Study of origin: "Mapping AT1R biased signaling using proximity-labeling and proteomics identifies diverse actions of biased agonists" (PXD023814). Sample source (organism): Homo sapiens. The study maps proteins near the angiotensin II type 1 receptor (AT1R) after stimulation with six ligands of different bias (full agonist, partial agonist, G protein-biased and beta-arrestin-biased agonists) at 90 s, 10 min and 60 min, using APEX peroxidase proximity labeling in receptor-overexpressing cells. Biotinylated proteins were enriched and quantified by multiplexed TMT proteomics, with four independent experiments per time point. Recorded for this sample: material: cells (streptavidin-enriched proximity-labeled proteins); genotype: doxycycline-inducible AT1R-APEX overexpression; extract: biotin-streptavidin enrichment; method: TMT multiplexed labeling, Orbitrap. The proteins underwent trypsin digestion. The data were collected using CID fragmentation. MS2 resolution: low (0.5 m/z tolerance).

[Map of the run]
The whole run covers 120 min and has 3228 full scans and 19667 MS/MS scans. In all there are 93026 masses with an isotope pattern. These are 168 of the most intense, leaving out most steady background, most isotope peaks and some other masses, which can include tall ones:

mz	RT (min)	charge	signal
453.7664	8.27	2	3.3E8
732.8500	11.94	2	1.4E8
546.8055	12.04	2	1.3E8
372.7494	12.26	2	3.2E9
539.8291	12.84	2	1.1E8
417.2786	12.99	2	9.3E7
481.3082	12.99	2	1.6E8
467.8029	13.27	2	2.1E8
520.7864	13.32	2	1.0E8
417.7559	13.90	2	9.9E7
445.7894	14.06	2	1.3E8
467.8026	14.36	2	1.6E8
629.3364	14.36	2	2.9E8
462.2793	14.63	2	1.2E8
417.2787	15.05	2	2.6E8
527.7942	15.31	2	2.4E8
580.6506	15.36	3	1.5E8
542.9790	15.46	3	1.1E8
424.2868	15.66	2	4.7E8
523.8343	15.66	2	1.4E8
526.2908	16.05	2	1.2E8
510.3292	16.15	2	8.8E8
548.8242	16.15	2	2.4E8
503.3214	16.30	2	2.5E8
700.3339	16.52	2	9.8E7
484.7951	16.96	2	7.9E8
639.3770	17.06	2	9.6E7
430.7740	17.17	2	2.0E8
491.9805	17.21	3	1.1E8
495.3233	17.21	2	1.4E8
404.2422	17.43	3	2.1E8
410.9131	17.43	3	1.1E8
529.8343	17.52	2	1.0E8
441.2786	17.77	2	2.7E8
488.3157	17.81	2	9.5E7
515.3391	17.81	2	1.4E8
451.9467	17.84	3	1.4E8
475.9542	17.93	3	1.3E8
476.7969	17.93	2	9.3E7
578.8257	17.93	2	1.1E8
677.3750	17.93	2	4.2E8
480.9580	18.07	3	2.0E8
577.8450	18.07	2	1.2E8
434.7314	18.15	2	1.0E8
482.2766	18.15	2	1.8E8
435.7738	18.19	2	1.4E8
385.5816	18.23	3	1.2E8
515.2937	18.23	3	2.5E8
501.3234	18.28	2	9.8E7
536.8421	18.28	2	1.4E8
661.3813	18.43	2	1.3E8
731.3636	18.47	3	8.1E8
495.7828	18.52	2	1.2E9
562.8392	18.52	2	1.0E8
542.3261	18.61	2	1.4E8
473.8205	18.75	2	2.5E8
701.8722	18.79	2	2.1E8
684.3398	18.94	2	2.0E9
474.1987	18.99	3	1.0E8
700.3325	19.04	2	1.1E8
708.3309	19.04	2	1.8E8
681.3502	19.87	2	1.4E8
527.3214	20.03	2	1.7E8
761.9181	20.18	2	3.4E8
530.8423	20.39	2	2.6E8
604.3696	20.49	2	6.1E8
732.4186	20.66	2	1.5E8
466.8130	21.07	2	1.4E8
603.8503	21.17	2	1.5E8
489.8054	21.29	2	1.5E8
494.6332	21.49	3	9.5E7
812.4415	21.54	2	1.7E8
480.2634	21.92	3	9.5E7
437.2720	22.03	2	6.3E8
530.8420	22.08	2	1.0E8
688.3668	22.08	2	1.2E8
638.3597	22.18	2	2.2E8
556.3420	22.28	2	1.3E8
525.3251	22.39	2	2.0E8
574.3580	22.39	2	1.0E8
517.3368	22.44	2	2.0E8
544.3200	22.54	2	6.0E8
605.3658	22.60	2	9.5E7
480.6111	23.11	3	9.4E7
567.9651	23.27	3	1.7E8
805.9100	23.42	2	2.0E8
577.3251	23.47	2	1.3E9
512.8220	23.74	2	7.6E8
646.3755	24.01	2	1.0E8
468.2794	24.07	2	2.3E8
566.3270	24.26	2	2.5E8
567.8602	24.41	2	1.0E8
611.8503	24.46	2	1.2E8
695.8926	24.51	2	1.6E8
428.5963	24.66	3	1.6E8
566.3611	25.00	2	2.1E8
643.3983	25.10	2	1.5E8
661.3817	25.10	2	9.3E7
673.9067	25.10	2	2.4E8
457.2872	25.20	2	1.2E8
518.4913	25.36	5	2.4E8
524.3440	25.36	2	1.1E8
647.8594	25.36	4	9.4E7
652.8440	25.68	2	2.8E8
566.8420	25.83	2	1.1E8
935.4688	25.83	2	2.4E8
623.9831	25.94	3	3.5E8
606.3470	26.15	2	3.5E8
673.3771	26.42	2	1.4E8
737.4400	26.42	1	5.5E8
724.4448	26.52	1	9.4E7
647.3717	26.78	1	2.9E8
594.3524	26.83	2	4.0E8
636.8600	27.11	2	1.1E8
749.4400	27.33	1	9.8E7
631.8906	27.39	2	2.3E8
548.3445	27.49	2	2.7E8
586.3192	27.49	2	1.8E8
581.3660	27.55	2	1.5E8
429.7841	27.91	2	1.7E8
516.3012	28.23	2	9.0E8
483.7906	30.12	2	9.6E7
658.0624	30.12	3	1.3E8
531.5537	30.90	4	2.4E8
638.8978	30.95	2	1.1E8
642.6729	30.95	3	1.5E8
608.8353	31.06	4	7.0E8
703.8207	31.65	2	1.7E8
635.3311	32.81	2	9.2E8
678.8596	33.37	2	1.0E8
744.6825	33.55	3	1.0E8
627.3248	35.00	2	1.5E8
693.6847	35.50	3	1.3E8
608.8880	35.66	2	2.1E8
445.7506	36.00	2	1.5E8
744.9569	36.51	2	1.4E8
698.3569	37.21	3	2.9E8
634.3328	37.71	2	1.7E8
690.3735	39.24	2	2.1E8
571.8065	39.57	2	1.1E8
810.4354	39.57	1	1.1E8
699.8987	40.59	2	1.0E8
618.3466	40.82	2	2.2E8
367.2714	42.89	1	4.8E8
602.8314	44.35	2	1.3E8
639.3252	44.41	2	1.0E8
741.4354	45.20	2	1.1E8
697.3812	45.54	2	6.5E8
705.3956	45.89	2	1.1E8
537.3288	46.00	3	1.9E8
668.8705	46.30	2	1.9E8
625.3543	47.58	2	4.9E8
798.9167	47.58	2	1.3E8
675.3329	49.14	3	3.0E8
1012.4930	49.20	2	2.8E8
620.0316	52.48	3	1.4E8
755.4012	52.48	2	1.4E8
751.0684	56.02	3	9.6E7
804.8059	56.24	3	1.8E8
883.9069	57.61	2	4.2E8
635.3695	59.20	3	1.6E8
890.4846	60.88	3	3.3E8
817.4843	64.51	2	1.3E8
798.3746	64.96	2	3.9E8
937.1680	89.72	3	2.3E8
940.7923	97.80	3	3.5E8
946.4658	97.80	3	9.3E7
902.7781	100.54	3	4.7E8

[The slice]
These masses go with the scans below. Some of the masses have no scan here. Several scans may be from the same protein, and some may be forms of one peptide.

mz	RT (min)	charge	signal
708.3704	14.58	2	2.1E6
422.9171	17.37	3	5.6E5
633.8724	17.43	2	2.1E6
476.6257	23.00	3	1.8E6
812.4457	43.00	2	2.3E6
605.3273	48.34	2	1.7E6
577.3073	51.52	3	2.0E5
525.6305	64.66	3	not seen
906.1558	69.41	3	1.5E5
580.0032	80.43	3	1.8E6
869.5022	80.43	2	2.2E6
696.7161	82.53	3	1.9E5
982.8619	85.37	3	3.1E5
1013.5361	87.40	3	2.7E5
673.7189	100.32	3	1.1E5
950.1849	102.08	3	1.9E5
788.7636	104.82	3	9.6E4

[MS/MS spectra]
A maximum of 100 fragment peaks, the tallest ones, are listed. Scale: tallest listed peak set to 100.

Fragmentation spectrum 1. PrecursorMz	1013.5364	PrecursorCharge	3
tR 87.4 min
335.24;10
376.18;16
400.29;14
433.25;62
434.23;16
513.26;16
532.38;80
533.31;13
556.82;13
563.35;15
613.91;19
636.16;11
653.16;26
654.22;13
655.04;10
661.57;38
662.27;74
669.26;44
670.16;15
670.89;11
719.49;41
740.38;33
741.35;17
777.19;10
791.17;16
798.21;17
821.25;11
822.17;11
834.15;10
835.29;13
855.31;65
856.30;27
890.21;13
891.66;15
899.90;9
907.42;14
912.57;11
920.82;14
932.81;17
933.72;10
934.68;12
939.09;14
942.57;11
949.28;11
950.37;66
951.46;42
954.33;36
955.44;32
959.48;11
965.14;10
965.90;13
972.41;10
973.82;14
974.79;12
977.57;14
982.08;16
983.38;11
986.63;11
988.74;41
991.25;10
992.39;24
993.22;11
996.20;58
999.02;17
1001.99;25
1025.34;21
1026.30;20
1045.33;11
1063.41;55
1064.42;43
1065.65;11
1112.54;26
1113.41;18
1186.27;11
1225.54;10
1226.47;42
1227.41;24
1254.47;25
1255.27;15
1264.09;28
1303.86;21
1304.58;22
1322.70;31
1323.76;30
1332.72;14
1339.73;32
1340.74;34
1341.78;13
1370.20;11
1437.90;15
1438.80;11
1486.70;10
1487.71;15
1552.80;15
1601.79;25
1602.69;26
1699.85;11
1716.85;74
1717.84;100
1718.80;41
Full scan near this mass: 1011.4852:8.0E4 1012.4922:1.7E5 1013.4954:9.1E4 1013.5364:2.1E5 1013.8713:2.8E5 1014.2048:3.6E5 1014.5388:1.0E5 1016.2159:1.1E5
Peak labels: 376.18 -> y1 +K(+229.16); 433.25 -> y2 +G; 532.38 -> y3 +V; 669.26 -> y4 +H; 335.24 -> y4^2; 740.38 -> y5 +A; 855.31 -> y6 +D; 954.33 -> y7 +V; 1025.34 -> y8 +A; 513.26 -> y8^2; 1112.54 -> y9 +S; 556.82 -> y9^2; 1225.54 -> y10 +L; 1322.70 -> y11 +P; 1437.90 -> y12 +D; 719.49 -> y12^2; 1552.80 -> y13 +D; 777.19 -> y13^2; 1699.85 -> y14 +F; 988.74 -> y16^2 +YL; 400.29 -> b2 +(+229.16)-AV; 563.35 -> b3 +Y; 835.29 -> b6 +SNA; 950.37 -> b7 +D; 1063.41 -> b8 +I; 1226.47 -> b9 +Y; 1339.73 -> b10 +L; 1486.70 -> b11 +F; 1601.79 -> b12 +D; 1716.85 -> b13 +D; 1254.47 -> b21^2; 1303.86 -> b22^2 +V; 1304.58 -> y11-H2O; 907.42 -> b14^2 or y15^2; 1045.33 -> y17^2 or b8-H2O; 434.23 -> y2 isotope; 533.31 -> y3 isotope; 670.16 -> y4 isotope; 741.35 -> y5 isotope; 856.30 -> y6 isotope; 951.46 -> b7 isotope; 1064.42 -> b8 isotope; 1113.41 -> y9 isotope; 1227.41 -> b9 isotope; 1323.76 -> y11 isotope; 1340.74 -> b10 isotope; 1438.80 -> y12 isotope; 1602.69 -> b12 isotope
Top candidate: (+229.16)-AVYSNADIYLFDDPLSAVDAHVGK(+229.16)
ID confidence: 0.99

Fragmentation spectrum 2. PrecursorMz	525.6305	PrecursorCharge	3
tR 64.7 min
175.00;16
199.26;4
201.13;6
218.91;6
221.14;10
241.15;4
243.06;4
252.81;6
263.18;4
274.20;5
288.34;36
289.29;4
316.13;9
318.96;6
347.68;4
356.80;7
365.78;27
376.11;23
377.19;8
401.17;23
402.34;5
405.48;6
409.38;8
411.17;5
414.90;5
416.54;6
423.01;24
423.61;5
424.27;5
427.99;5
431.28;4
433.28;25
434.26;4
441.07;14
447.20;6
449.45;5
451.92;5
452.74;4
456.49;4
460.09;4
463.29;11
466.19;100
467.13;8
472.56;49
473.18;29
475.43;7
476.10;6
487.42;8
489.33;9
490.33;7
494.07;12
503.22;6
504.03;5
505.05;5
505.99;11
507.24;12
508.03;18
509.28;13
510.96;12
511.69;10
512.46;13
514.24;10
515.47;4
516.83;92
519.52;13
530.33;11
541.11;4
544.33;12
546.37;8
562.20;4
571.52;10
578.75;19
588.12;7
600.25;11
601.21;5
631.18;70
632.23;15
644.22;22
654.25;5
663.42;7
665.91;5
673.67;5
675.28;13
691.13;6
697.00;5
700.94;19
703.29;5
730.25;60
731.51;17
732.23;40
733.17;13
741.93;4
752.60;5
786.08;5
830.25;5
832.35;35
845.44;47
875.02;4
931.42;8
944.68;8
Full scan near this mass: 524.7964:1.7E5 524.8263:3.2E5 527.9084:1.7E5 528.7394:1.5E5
Peak labels: 175.00 -> y1 +R; 288.34 -> y2 +I; 401.17 -> y3 +L; 530.33 -> y4 +E; 631.18 -> y5 +T; 316.13 -> y5^2; 730.25 -> y6 +V; 365.78 -> y6^2; 675.28 -> b4; 732.23 -> b5 +G; 845.44 -> b6 +I; 423.01 -> b6^2; 472.56 -> b7^2 +V; 644.22 -> b10^2 +TEL; 700.94 -> b11^2 +I; 514.24 -> b8-H2O^2; 578.75 -> b9-H2O^2; 600.25 -> b3-H2O or y11-H2O^2; 402.34 -> y3 isotope; 632.23 -> y5 isotope; 733.17 -> b5 isotope
Top candidate: (+229.16)-QEMGGIVTELIR
ID confidence: 0.99

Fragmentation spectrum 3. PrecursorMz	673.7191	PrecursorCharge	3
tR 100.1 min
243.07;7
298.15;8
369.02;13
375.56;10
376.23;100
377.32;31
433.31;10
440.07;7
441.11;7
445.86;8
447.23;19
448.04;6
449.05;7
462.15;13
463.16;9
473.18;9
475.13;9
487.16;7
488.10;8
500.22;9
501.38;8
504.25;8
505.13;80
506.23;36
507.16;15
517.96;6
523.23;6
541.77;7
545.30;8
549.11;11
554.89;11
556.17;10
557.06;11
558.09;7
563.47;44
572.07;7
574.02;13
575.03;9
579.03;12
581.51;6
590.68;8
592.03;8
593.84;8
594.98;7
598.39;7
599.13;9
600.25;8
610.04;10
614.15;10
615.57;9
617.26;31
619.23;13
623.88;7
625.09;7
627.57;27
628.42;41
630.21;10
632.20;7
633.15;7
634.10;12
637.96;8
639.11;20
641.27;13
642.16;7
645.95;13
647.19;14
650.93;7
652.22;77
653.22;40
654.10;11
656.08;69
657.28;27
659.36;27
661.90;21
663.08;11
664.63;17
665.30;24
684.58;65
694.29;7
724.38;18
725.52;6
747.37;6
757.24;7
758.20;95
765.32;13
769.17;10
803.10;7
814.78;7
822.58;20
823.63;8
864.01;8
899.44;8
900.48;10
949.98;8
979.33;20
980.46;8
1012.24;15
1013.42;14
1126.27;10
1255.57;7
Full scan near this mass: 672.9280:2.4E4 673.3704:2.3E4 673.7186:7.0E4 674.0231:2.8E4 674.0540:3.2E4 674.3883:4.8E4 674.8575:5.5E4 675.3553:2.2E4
Peak labels: 376.23 -> y1 +K(+229.16); 505.13 -> y2 +E; 652.22 -> y3 +F; 765.32 -> y4 +L; 504.25 -> y6^2 +LE; 440.07 -> b2 +(+229.16)-PL; 656.08 -> b4 +SE; 899.44 -> b6 +NE; 1012.24 -> b7 +L; 563.47 -> b8^2 +L; 627.57 -> b9^2 +E; 684.58 -> b10^2 +L; 758.20 -> b11^2 +F; 822.58 -> b12^2 +E; 487.16 -> y2-H2O; 488.10 -> y2-NH3; 377.32 -> y1 isotope; 506.23 -> y2 isotope; 653.22 -> y3 isotope
Top candidate: (+229.16)-PLSENELLELFEK(+229.16)
ID confidence: 0.99

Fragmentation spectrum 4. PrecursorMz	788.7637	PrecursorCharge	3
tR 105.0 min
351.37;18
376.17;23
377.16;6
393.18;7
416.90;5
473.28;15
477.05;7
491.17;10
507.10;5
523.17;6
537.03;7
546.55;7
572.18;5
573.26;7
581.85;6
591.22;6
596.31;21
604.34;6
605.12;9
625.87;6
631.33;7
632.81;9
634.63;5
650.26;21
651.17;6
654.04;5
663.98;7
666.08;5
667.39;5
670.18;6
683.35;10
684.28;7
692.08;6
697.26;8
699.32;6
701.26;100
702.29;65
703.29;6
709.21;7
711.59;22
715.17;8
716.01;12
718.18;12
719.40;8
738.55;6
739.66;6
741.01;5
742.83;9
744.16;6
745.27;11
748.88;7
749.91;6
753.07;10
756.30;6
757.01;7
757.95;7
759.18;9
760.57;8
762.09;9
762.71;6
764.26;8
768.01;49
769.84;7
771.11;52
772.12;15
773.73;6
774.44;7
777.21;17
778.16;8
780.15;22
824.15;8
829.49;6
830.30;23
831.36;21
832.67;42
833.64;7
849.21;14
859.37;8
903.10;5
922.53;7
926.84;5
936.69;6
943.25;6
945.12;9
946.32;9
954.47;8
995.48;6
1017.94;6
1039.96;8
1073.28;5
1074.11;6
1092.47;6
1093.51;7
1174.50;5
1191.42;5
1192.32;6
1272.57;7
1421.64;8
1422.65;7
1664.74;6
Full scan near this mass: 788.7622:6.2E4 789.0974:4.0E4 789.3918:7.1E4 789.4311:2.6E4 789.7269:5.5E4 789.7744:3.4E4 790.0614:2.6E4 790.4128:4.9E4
Peak labels: 376.17 -> y1 +K(+229.16); 491.17 -> y2 +D; 604.34 -> y3 +L; 701.26 -> y4 +P; 351.37 -> y4^2; 830.30 -> y5 +E; 1272.57 -> y9; 393.18 -> b1 +(+229.16)-Y; 605.12 -> b3 +PD; 718.18 -> b4 +I; 1092.47 -> b7 +LNF; 596.31 -> b8^2 +V; 1421.64 -> b10 +DD; 711.59 -> b10^2; 768.01 -> b11^2 +L; 832.67 -> b12^2 +E; 683.35 -> y4-H2O; 1174.50 -> b8-NH3; 473.28 -> b6^2 or y2-H2O; 377.16 -> y1 isotope; 1422.65 -> b10 isotope
Top candidate: (+229.16)-YPDILNFVDDLEPLDK(+229.16)
ID confidence: 0.99

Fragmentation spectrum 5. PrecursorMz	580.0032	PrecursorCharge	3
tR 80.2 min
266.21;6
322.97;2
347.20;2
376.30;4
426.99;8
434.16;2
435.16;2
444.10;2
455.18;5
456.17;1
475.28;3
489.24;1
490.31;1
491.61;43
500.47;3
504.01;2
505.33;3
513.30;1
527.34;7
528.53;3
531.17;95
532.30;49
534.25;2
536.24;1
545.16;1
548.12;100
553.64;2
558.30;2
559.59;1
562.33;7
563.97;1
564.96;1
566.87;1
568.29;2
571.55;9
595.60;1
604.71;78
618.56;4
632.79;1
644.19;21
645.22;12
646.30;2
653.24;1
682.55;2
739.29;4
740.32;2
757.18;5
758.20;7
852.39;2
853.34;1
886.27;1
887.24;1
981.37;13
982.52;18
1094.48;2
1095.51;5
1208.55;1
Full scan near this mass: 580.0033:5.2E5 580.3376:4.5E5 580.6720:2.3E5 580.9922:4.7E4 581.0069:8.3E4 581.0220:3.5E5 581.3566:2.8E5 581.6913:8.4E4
Peak labels: 434.16 -> y4; 531.17 -> y5 +P; 266.21 -> y5^2; 644.19 -> y6 +L; 757.18 -> y7 +I; 500.47 -> y9^2 +LE; 527.34 -> b3 +(+229.16)-ALL; 739.29 -> b5 +PD; 426.99 -> b6^2 +L; 981.37 -> b7 +E; 491.61 -> b7^2; 548.12 -> b8^2 +I; 604.71 -> b9^2 +L; 982.52 -> y9-NH3; 528.53 -> b3 isotope; 740.32 -> b5 isotope
Top candidate: (+229.16)-ALLPDLEILPSGDR
ID confidence: 0.99

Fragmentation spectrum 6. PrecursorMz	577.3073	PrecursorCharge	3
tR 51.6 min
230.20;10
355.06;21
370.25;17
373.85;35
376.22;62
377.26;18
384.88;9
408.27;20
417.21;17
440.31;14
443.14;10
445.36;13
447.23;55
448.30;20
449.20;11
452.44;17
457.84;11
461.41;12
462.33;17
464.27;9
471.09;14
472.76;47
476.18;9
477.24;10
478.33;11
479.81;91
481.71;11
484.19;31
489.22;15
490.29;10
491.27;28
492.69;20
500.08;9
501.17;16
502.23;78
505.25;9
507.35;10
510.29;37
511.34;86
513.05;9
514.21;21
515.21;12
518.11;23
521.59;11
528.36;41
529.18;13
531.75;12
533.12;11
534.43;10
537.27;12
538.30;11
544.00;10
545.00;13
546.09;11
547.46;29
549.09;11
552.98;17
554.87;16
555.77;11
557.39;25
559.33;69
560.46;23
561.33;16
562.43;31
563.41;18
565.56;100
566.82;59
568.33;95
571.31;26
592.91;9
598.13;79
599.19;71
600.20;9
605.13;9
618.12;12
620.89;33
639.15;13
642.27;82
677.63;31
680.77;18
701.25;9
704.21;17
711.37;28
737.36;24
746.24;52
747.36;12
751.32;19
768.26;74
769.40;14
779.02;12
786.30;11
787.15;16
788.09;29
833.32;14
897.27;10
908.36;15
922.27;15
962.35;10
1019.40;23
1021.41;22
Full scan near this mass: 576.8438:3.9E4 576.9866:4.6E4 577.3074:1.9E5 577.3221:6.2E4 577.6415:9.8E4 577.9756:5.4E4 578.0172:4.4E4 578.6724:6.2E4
Peak labels: 370.25 -> y3 +LTH; 484.19 -> y4 +N; 598.13 -> y5 +N; 711.37 -> y6 +I; 768.26 -> y7 +G; 384.88 -> y7^2; 897.27 -> y8 +E; 492.69 -> y9^2 +S; 471.09 -> b2 +(+229.16)-QI; 528.36 -> b3 +G; 746.24 -> b5 +AF; 833.32 -> b6 +S; 962.35 -> b7 +E; 481.71 -> b7^2; 1019.40 -> b8 +G; 510.29 -> b8^2; 566.82 -> b9^2 +I; 680.77 -> b11^2 +NN; 737.36 -> b12^2 +L; 788.09 -> b13^2 +T; 472.76 -> b7-H2O^2; 529.18 -> b3 isotope; 747.36 -> b5 isotope; 769.40 -> y7 isotope
Top candidate: (+229.16)-QIGAFSEGINNLTH
ID confidence: 0.99

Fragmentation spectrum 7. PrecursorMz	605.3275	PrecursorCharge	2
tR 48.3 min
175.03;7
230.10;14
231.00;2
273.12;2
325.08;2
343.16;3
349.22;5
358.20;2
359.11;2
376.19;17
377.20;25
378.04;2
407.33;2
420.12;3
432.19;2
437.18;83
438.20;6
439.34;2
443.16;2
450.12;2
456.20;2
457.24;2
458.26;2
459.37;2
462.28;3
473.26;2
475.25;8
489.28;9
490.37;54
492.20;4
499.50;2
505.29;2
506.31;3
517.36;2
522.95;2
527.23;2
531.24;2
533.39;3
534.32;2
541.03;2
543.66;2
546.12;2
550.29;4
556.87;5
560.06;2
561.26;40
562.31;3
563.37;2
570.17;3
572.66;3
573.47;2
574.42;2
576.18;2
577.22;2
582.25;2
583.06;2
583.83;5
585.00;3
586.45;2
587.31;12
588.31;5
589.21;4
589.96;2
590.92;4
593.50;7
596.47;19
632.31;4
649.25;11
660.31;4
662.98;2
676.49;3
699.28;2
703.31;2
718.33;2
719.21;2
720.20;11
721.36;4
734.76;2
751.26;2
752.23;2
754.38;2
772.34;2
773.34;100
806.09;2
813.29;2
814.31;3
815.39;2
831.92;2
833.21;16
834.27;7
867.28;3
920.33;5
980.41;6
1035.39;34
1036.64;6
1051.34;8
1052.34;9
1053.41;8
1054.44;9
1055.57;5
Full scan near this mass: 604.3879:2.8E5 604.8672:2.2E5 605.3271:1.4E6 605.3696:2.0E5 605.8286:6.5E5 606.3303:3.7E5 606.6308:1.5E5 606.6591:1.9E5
Peak labels: 175.03 -> y1 +R; 437.18 -> y3 +FD; 649.25 -> y5 +PD; 720.20 -> y6 +A; 833.21 -> y7 +L; 377.20 -> b1 +(+229.16)-F; 490.37 -> b2 +L; 561.26 -> b3 +A; 773.34 -> b5 +PD; 920.33 -> b6 +F; 1035.39 -> b7 +D; 420.12 -> y3-NH3; 349.22 -> a1; 462.28 -> a2; 596.47 -> precursor-H2O^2; 378.04 -> b1 isotope; 438.20 -> y3 isotope; 562.31 -> b3 isotope; 721.36 -> y6 isotope; 834.27 -> y7 isotope
Top candidate: (+229.16)-FLAPDFDR
ID confidence: 0.99

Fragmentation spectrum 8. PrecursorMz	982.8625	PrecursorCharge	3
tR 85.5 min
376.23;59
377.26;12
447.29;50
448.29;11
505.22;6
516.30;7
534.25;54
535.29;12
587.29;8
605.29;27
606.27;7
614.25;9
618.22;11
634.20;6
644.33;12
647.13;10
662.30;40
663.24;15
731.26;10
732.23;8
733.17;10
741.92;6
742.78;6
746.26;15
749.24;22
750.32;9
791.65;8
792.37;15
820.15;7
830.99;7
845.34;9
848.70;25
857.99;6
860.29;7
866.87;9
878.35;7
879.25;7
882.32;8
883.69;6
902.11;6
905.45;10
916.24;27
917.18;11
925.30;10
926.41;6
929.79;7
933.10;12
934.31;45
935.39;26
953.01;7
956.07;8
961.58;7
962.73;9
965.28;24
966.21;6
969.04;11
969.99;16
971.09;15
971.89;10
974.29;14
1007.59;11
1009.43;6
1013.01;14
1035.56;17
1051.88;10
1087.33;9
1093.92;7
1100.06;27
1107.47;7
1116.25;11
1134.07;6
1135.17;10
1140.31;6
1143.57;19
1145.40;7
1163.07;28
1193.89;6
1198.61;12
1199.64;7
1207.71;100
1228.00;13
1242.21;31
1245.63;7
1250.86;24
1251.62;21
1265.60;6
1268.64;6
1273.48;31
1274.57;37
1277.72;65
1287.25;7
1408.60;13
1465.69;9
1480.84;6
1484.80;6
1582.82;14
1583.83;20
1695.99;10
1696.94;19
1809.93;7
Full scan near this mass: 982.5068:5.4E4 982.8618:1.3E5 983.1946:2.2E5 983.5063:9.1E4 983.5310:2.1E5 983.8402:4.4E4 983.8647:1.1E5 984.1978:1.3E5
Peak labels: 376.23 -> y1 +K(+229.16); 447.29 -> y2 +A; 534.25 -> y3 +S; 605.29 -> y4 +A; 662.30 -> y5 +G; 749.24 -> y6 +S; 878.35 -> y7 +E; 1009.43 -> y8 +M; 1107.47 -> y19^2; 505.22 -> b2 +(+229.16)-QF; 618.22 -> b3 +I; 934.31 -> b6 +DSN; 1145.40 -> b8 +PN; 1273.48 -> b9 +Q; 1582.82 -> b12 +PLV; 1695.99 -> b13 +I; 848.70 -> b13^2; 905.45 -> b14^2 +L; 969.99 -> b15^2 +E; 1100.06 -> b17^2 +ME; 1143.57 -> b18^2 +S; 1250.86 -> b21^2 +GAS; 587.29 -> y4-H2O; 644.33 -> y5-H2O; 731.26 -> y6-H2O; 860.29 -> y7-H2O; 1465.69 -> b11-H2O; 1134.07 -> b18-H2O^2; 1245.63 -> a9; 733.17 -> b4 or b11-H2O^2; 792.37 -> a5 or b12^2; 377.26 -> y1 isotope; 448.29 -> y2 isotope; 535.29 -> y3 isotope; 606.27 -> y4 isotope; 663.24 -> y5 isotope; 750.32 -> y6 isotope; 935.39 -> b6 isotope
Top candidate: (+229.16)-QFIDSNPNQPLVILEMESGASAK(+229.16)
ID confidence: 0.99

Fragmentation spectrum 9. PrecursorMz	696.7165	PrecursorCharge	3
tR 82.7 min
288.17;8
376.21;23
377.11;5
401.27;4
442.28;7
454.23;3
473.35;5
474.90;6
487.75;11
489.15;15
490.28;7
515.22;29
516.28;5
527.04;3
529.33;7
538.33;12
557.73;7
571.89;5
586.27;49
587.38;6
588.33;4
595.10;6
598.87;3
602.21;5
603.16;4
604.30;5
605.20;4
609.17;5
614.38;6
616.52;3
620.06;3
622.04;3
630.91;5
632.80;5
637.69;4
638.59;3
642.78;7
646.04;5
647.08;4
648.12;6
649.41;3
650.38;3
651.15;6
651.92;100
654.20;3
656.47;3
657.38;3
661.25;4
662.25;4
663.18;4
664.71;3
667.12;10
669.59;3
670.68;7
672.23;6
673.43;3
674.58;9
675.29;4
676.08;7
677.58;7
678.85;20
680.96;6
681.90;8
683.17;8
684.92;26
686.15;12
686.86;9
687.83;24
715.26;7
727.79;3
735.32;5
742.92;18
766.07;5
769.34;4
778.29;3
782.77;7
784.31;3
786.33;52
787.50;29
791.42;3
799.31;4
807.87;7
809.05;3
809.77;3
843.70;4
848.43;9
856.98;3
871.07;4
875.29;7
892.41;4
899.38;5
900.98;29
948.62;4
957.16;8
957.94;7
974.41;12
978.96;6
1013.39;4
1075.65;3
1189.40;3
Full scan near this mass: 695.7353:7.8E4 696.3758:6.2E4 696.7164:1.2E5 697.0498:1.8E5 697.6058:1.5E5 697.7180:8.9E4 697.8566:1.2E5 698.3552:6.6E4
Peak labels: 288.17 -> y2 +IR; 401.27 -> y3 +I; 515.22 -> y4 +N; 786.33 -> y7 +SLA; 899.38 -> y8 +I; 557.73 -> y10^2 +TN; 687.83 -> y12^2 +C(+57.02)V; 715.26 -> b4; 875.29 -> b5 +C(+57.02); 974.41 -> b6 +V; 487.75 -> b6^2; 538.33 -> b7^2 +T; 1189.40 -> b8 +N; 651.92 -> b9^2 +I; 900.98 -> b14^2; 586.27 -> y5 or b3; 678.85 -> y12-NH3^2 or y12-H2O^2; 742.92 -> b11-H2O^2 or y13-H2O^2; 516.28 -> y4 isotope
Top candidate: (+229.16)-NELEC(+57.02)VTNISLANIIR
ID confidence: 0.99

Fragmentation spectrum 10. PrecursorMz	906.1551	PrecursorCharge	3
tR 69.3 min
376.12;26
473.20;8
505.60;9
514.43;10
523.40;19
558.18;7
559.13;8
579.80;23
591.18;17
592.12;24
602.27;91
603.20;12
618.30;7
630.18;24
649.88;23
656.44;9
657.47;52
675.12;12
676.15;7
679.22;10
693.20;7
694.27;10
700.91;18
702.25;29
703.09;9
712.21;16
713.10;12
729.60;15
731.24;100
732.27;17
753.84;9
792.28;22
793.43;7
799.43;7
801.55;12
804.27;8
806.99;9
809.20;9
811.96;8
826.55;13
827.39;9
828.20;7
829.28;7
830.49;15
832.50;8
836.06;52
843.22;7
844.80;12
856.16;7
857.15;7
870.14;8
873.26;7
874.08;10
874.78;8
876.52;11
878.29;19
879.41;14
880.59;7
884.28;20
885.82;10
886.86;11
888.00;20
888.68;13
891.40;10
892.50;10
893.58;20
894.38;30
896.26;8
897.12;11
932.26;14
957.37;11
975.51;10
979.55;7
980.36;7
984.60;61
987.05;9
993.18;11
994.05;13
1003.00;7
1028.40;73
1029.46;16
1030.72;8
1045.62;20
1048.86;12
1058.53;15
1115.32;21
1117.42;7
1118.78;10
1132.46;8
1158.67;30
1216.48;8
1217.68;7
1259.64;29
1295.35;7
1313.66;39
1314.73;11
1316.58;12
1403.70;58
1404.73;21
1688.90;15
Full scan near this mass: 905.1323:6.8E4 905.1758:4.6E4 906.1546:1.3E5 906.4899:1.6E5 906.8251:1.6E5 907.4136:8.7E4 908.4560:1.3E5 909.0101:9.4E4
Peak labels: 376.12 -> y1 +K(+229.16); 602.27 -> y3 +PE; 731.24 -> y4 +E; 830.49 -> y5 +V; 1028.40 -> y7 +PT; 1216.48 -> y9 +TS; 1313.66 -> y10 +P; 657.47 -> y10^2; 700.91 -> y11^2 +S; 729.60 -> y12^2 +G; 957.37 -> y16^2; 675.12 -> b4; 804.27 -> b5 +E; 932.26 -> b6 +Q; 1045.62 -> b7 +L; 1158.67 -> b8 +L; 1259.64 -> b9 +T; 1316.58 -> b10 +G; 1403.70 -> b11 +S; 702.25 -> b11^2; 801.55 -> b13^2 +PT; 1688.90 -> b14 +S; 844.80 -> b14^2; 559.13 -> b3-NH3; 649.88 -> b10-H2O^2; 693.20 -> b11-H2O^2; 984.60 -> b17-H2O^2; 836.06 -> b14-H2O^2 or y14^2; 603.20 -> y3 isotope; 732.27 -> y4 isotope; 1029.46 -> y7 isotope; 1314.73 -> y10 isotope; 1404.73 -> b11 isotope
Top candidate: (+229.16)-NMTVEQLLTGSPTSPTVEPEK(+229.16)
ID confidence: 0.99

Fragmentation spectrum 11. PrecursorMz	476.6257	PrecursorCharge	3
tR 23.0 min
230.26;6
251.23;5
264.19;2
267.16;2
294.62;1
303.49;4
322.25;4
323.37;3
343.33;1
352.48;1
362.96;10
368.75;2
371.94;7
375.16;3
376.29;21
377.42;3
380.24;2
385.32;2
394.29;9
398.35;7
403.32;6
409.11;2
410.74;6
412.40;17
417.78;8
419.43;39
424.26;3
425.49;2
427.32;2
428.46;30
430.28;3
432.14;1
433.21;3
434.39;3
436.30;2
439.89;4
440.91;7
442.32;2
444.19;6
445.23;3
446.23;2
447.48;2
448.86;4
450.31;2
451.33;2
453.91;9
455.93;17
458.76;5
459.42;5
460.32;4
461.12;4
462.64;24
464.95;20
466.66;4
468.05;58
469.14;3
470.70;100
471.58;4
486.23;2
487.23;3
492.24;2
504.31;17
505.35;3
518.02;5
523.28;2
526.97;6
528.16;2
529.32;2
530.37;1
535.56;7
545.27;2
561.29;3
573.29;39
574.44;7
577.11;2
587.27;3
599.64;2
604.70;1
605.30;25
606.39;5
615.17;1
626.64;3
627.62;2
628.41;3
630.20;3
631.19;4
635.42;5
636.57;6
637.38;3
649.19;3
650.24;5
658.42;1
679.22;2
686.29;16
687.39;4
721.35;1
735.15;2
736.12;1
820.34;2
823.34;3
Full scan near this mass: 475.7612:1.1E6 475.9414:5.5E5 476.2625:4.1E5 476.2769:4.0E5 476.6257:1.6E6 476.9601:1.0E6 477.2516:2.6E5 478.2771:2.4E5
Peak labels: 376.29 -> y1 +K(+229.16); 504.31 -> y2 +Q; 605.30 -> y3 +T; 428.46 -> y5^2 +LH; 444.19 -> b2 +(+229.16)-LT; 573.29 -> b3 +E; 686.29 -> b4 +L; 823.34 -> b5 +H; 412.40 -> b5^2; 462.64 -> b6^2 +T; 419.43 -> y5-H2O^2; 453.91 -> b6-H2O^2; 470.70 -> precursor-H2O^3; 377.42 -> y1 isotope; 505.35 -> y2 isotope; 574.44 -> b3 isotope; 606.39 -> y3 isotope; 687.39 -> b4 isotope
Top candidate: (+229.16)-LTELHTQK(+229.16)
ID confidence: 0.99

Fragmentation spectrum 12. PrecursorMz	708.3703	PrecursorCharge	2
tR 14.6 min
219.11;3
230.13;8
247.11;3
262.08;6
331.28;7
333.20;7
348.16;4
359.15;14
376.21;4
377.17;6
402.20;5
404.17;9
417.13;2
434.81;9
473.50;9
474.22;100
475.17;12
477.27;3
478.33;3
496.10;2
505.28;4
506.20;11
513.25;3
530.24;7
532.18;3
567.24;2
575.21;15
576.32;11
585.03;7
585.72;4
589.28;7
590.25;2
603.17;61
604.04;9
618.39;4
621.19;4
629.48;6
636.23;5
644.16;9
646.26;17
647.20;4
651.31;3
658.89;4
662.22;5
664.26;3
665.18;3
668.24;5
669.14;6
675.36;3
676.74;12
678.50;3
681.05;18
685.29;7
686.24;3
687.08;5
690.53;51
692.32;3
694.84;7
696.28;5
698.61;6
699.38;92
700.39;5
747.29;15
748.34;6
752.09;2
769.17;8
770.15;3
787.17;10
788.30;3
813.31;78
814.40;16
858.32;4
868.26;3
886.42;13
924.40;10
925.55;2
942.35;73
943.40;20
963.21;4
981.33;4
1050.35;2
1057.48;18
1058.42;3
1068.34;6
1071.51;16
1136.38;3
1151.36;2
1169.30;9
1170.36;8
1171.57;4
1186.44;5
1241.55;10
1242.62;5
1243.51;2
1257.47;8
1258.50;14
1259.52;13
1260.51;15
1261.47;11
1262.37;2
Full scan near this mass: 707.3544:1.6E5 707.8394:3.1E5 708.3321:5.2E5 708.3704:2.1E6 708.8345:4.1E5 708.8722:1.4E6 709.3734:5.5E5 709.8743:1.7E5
Peak labels: 530.24 -> y5; 813.31 -> y8 +PSV; 942.35 -> y9 +E; 1057.48 -> y10 +D; 359.15 -> b1 +(+229.16)-E; 474.22 -> b2 +D; 603.17 -> b3 +E; 787.17 -> b5 +PS; 886.42 -> b6 +V; 1071.51 -> b8 +GQ; 1241.55 -> b10 +VA; 513.25 -> y5-NH3; 924.40 -> y9-H2O; 575.21 -> a3; 699.38 -> precursor-H2O^2; 475.17 -> b2 isotope; 604.04 -> b3 isotope; 788.30 -> b5 isotope; 814.40 -> y8 isotope; 925.55 -> y9-H2O isotope; 1058.42 -> y10 isotope; 1242.62 -> b10 isotope
Top candidate: (+229.16)-EDEPSVGQVAR
ID confidence: 0.99

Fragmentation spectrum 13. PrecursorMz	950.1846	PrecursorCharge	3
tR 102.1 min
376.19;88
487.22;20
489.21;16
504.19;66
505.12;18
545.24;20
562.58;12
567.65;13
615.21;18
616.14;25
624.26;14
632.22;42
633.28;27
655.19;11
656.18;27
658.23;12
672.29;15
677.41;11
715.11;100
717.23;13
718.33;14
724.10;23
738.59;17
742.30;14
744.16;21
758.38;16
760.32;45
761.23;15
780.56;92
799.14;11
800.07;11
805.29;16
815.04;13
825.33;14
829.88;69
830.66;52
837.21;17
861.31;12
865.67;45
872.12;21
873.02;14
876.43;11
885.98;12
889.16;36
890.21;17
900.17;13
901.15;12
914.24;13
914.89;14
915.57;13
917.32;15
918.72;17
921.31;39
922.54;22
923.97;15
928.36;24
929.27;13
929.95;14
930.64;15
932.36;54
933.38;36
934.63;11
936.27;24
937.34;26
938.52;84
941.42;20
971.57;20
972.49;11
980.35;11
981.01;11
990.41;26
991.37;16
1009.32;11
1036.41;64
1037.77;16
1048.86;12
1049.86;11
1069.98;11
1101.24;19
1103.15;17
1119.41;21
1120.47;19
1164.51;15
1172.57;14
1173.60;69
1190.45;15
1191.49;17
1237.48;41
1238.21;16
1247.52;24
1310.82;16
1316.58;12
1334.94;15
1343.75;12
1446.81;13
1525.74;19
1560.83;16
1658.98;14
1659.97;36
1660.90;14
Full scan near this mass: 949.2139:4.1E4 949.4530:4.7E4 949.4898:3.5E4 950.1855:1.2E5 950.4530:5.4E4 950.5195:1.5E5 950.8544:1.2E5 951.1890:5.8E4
Peak labels: 376.19 -> y1 +K(+229.16); 504.19 -> y2 +Q; 632.22 -> y3 +Q; 760.32 -> y4 +Q; 990.41 -> y6 +TE; 1119.41 -> y7 +E; 1190.45 -> y8 +A; 758.38 -> y11^2 +LLV; 545.24 -> b3 +(+229.16)-TDV; 616.14 -> b4 +A; 717.23 -> b5 +T; 921.31 -> b7 +GF; 1036.41 -> b8 +D; 780.56 -> b13^2; 829.88 -> b14^2 +V; 865.67 -> b15^2 +A; 929.95 -> b16^2 +E; 980.35 -> b17^2 +T; 1173.60 -> b20^2 +EQQ; 1237.48 -> b21^2 +Q; 487.22 -> y2-NH3; 615.21 -> y3-NH3; 742.30 -> y4-H2O; 658.23 -> b11-H2O^2; 971.57 -> b17-H2O^2; 505.12 -> y2 isotope; 761.23 -> y4 isotope; 991.37 -> y6 isotope
Top candidate: (+229.16)-TDVATGFDPLSLLVAETEQQQK(+229.16)
ID confidence: 0.99

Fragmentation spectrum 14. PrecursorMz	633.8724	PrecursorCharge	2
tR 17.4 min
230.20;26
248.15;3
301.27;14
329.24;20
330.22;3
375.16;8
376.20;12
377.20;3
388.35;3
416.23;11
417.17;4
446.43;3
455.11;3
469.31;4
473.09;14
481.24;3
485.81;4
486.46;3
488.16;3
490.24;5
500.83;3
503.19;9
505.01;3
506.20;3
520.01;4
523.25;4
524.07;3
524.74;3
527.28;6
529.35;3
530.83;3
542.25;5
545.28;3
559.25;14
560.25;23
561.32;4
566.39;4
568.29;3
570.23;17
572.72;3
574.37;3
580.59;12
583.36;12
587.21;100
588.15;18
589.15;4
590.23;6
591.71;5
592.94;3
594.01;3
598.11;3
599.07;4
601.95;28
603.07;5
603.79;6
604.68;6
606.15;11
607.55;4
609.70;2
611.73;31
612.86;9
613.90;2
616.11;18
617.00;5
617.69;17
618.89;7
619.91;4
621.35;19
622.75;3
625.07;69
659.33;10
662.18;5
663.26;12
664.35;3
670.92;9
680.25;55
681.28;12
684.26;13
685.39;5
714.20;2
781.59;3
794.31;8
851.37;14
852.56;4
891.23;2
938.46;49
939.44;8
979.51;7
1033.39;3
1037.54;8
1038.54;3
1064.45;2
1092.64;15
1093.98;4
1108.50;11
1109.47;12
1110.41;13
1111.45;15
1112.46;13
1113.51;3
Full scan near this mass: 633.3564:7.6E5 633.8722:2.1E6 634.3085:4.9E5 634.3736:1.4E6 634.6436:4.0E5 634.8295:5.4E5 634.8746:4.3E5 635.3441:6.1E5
Peak labels: 583.36 -> y5; 680.25 -> y6 +P; 794.31 -> y7 +N; 851.37 -> y8 +G; 938.46 -> y9 +S; 329.24 -> b1 +(+229.16)-V; 416.23 -> b2 +S; 473.09 -> b3 +G; 587.21 -> b4 +N; 684.26 -> b5 +P; 979.51 -> b8 +PPT; 1092.64 -> b9 +I; 663.26 -> y6-NH3; 455.11 -> b3-H2O; 570.23 -> b4-NH3; 301.27 -> a1; 559.25 -> a4; 625.07 -> precursor-H2O^2; 588.15 -> b4 isotope; 664.35 -> y6-NH3 isotope; 681.28 -> y6 isotope; 685.39 -> b5 isotope; 852.56 -> y8 isotope; 939.44 -> y9 isotope
Top candidate: (+229.16)-VSGNPPPTIR
ID confidence: 0.99

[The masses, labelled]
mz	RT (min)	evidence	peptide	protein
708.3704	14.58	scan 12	(+229.16)-EDEPSVGQVAR	UBE2O
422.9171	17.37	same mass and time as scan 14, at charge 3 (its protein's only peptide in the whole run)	(+229.16)-VSGNPPPTIR	ROR1 (rests on one peptide)
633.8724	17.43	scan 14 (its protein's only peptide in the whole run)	(+229.16)-VSGNPPPTIR	ROR1 (rests on one peptide)
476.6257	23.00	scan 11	(+229.16)-LTELHTQK(+229.16)	CDC42BPA
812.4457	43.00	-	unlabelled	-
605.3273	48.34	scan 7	(+229.16)-FLAPDFDR	HACD3
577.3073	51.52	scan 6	(+229.16)-QIGAFSEGINNLTH	PPFIBP1
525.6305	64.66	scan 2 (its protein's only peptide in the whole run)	(+229.16)-QEMGGIVTELIR	CD82 (rests on one peptide)
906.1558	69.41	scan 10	(+229.16)-NMTVEQLLTGSPTSPTVEPEK(+229.16)	UBE2O
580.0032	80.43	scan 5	(+229.16)-ALLPDLEILPSGDR	ABCC1
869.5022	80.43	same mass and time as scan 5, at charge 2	(+229.16)-ALLPDLEILPSGDR	ABCC1
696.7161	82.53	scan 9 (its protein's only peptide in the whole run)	(+229.16)-NELEC(+57.02)VTNISLANIIR	WASF1 (rests on one peptide)
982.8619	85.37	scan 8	(+229.16)-QFIDSNPNQPLVILEMESGASAK(+229.16)	AARS1
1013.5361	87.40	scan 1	(+229.16)-AVYSNADIYLFDDPLSAVDAHVGK(+229.16)	ABCC1
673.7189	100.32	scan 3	(+229.16)-PLSENELLELFEK(+229.16)	DIAPH3
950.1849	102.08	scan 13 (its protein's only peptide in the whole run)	(+229.16)-TDVATGFDPLSLLVAETEQQQK(+229.16)	DENND4A (rests on one peptide)
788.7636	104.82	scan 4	(+229.16)-YPDILNFVDDLEPLDK(+229.16)	DIAPH3

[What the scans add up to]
- Scans 1 and 5: 2 peptides of Multidrug resistance-associated protein 1 (ABCC1, P33527). These scans cover residues 745-758 and 781-804 of its 1531 residues.
- Scans 3 and 4: 2 peptides of Protein diaphanous homolog 3 (DIAPH3, Q9NSV4). These scans cover residues 116-128 and 894-909 of its 1193 residues.
- Scans 10 and 12: 2 peptides of (E3-independent) E2 ubiquitin-conjugating enzyme (UBE2O, Q9C0C9). These scans cover residues 673-683 and 826-846 of its 1292 residues.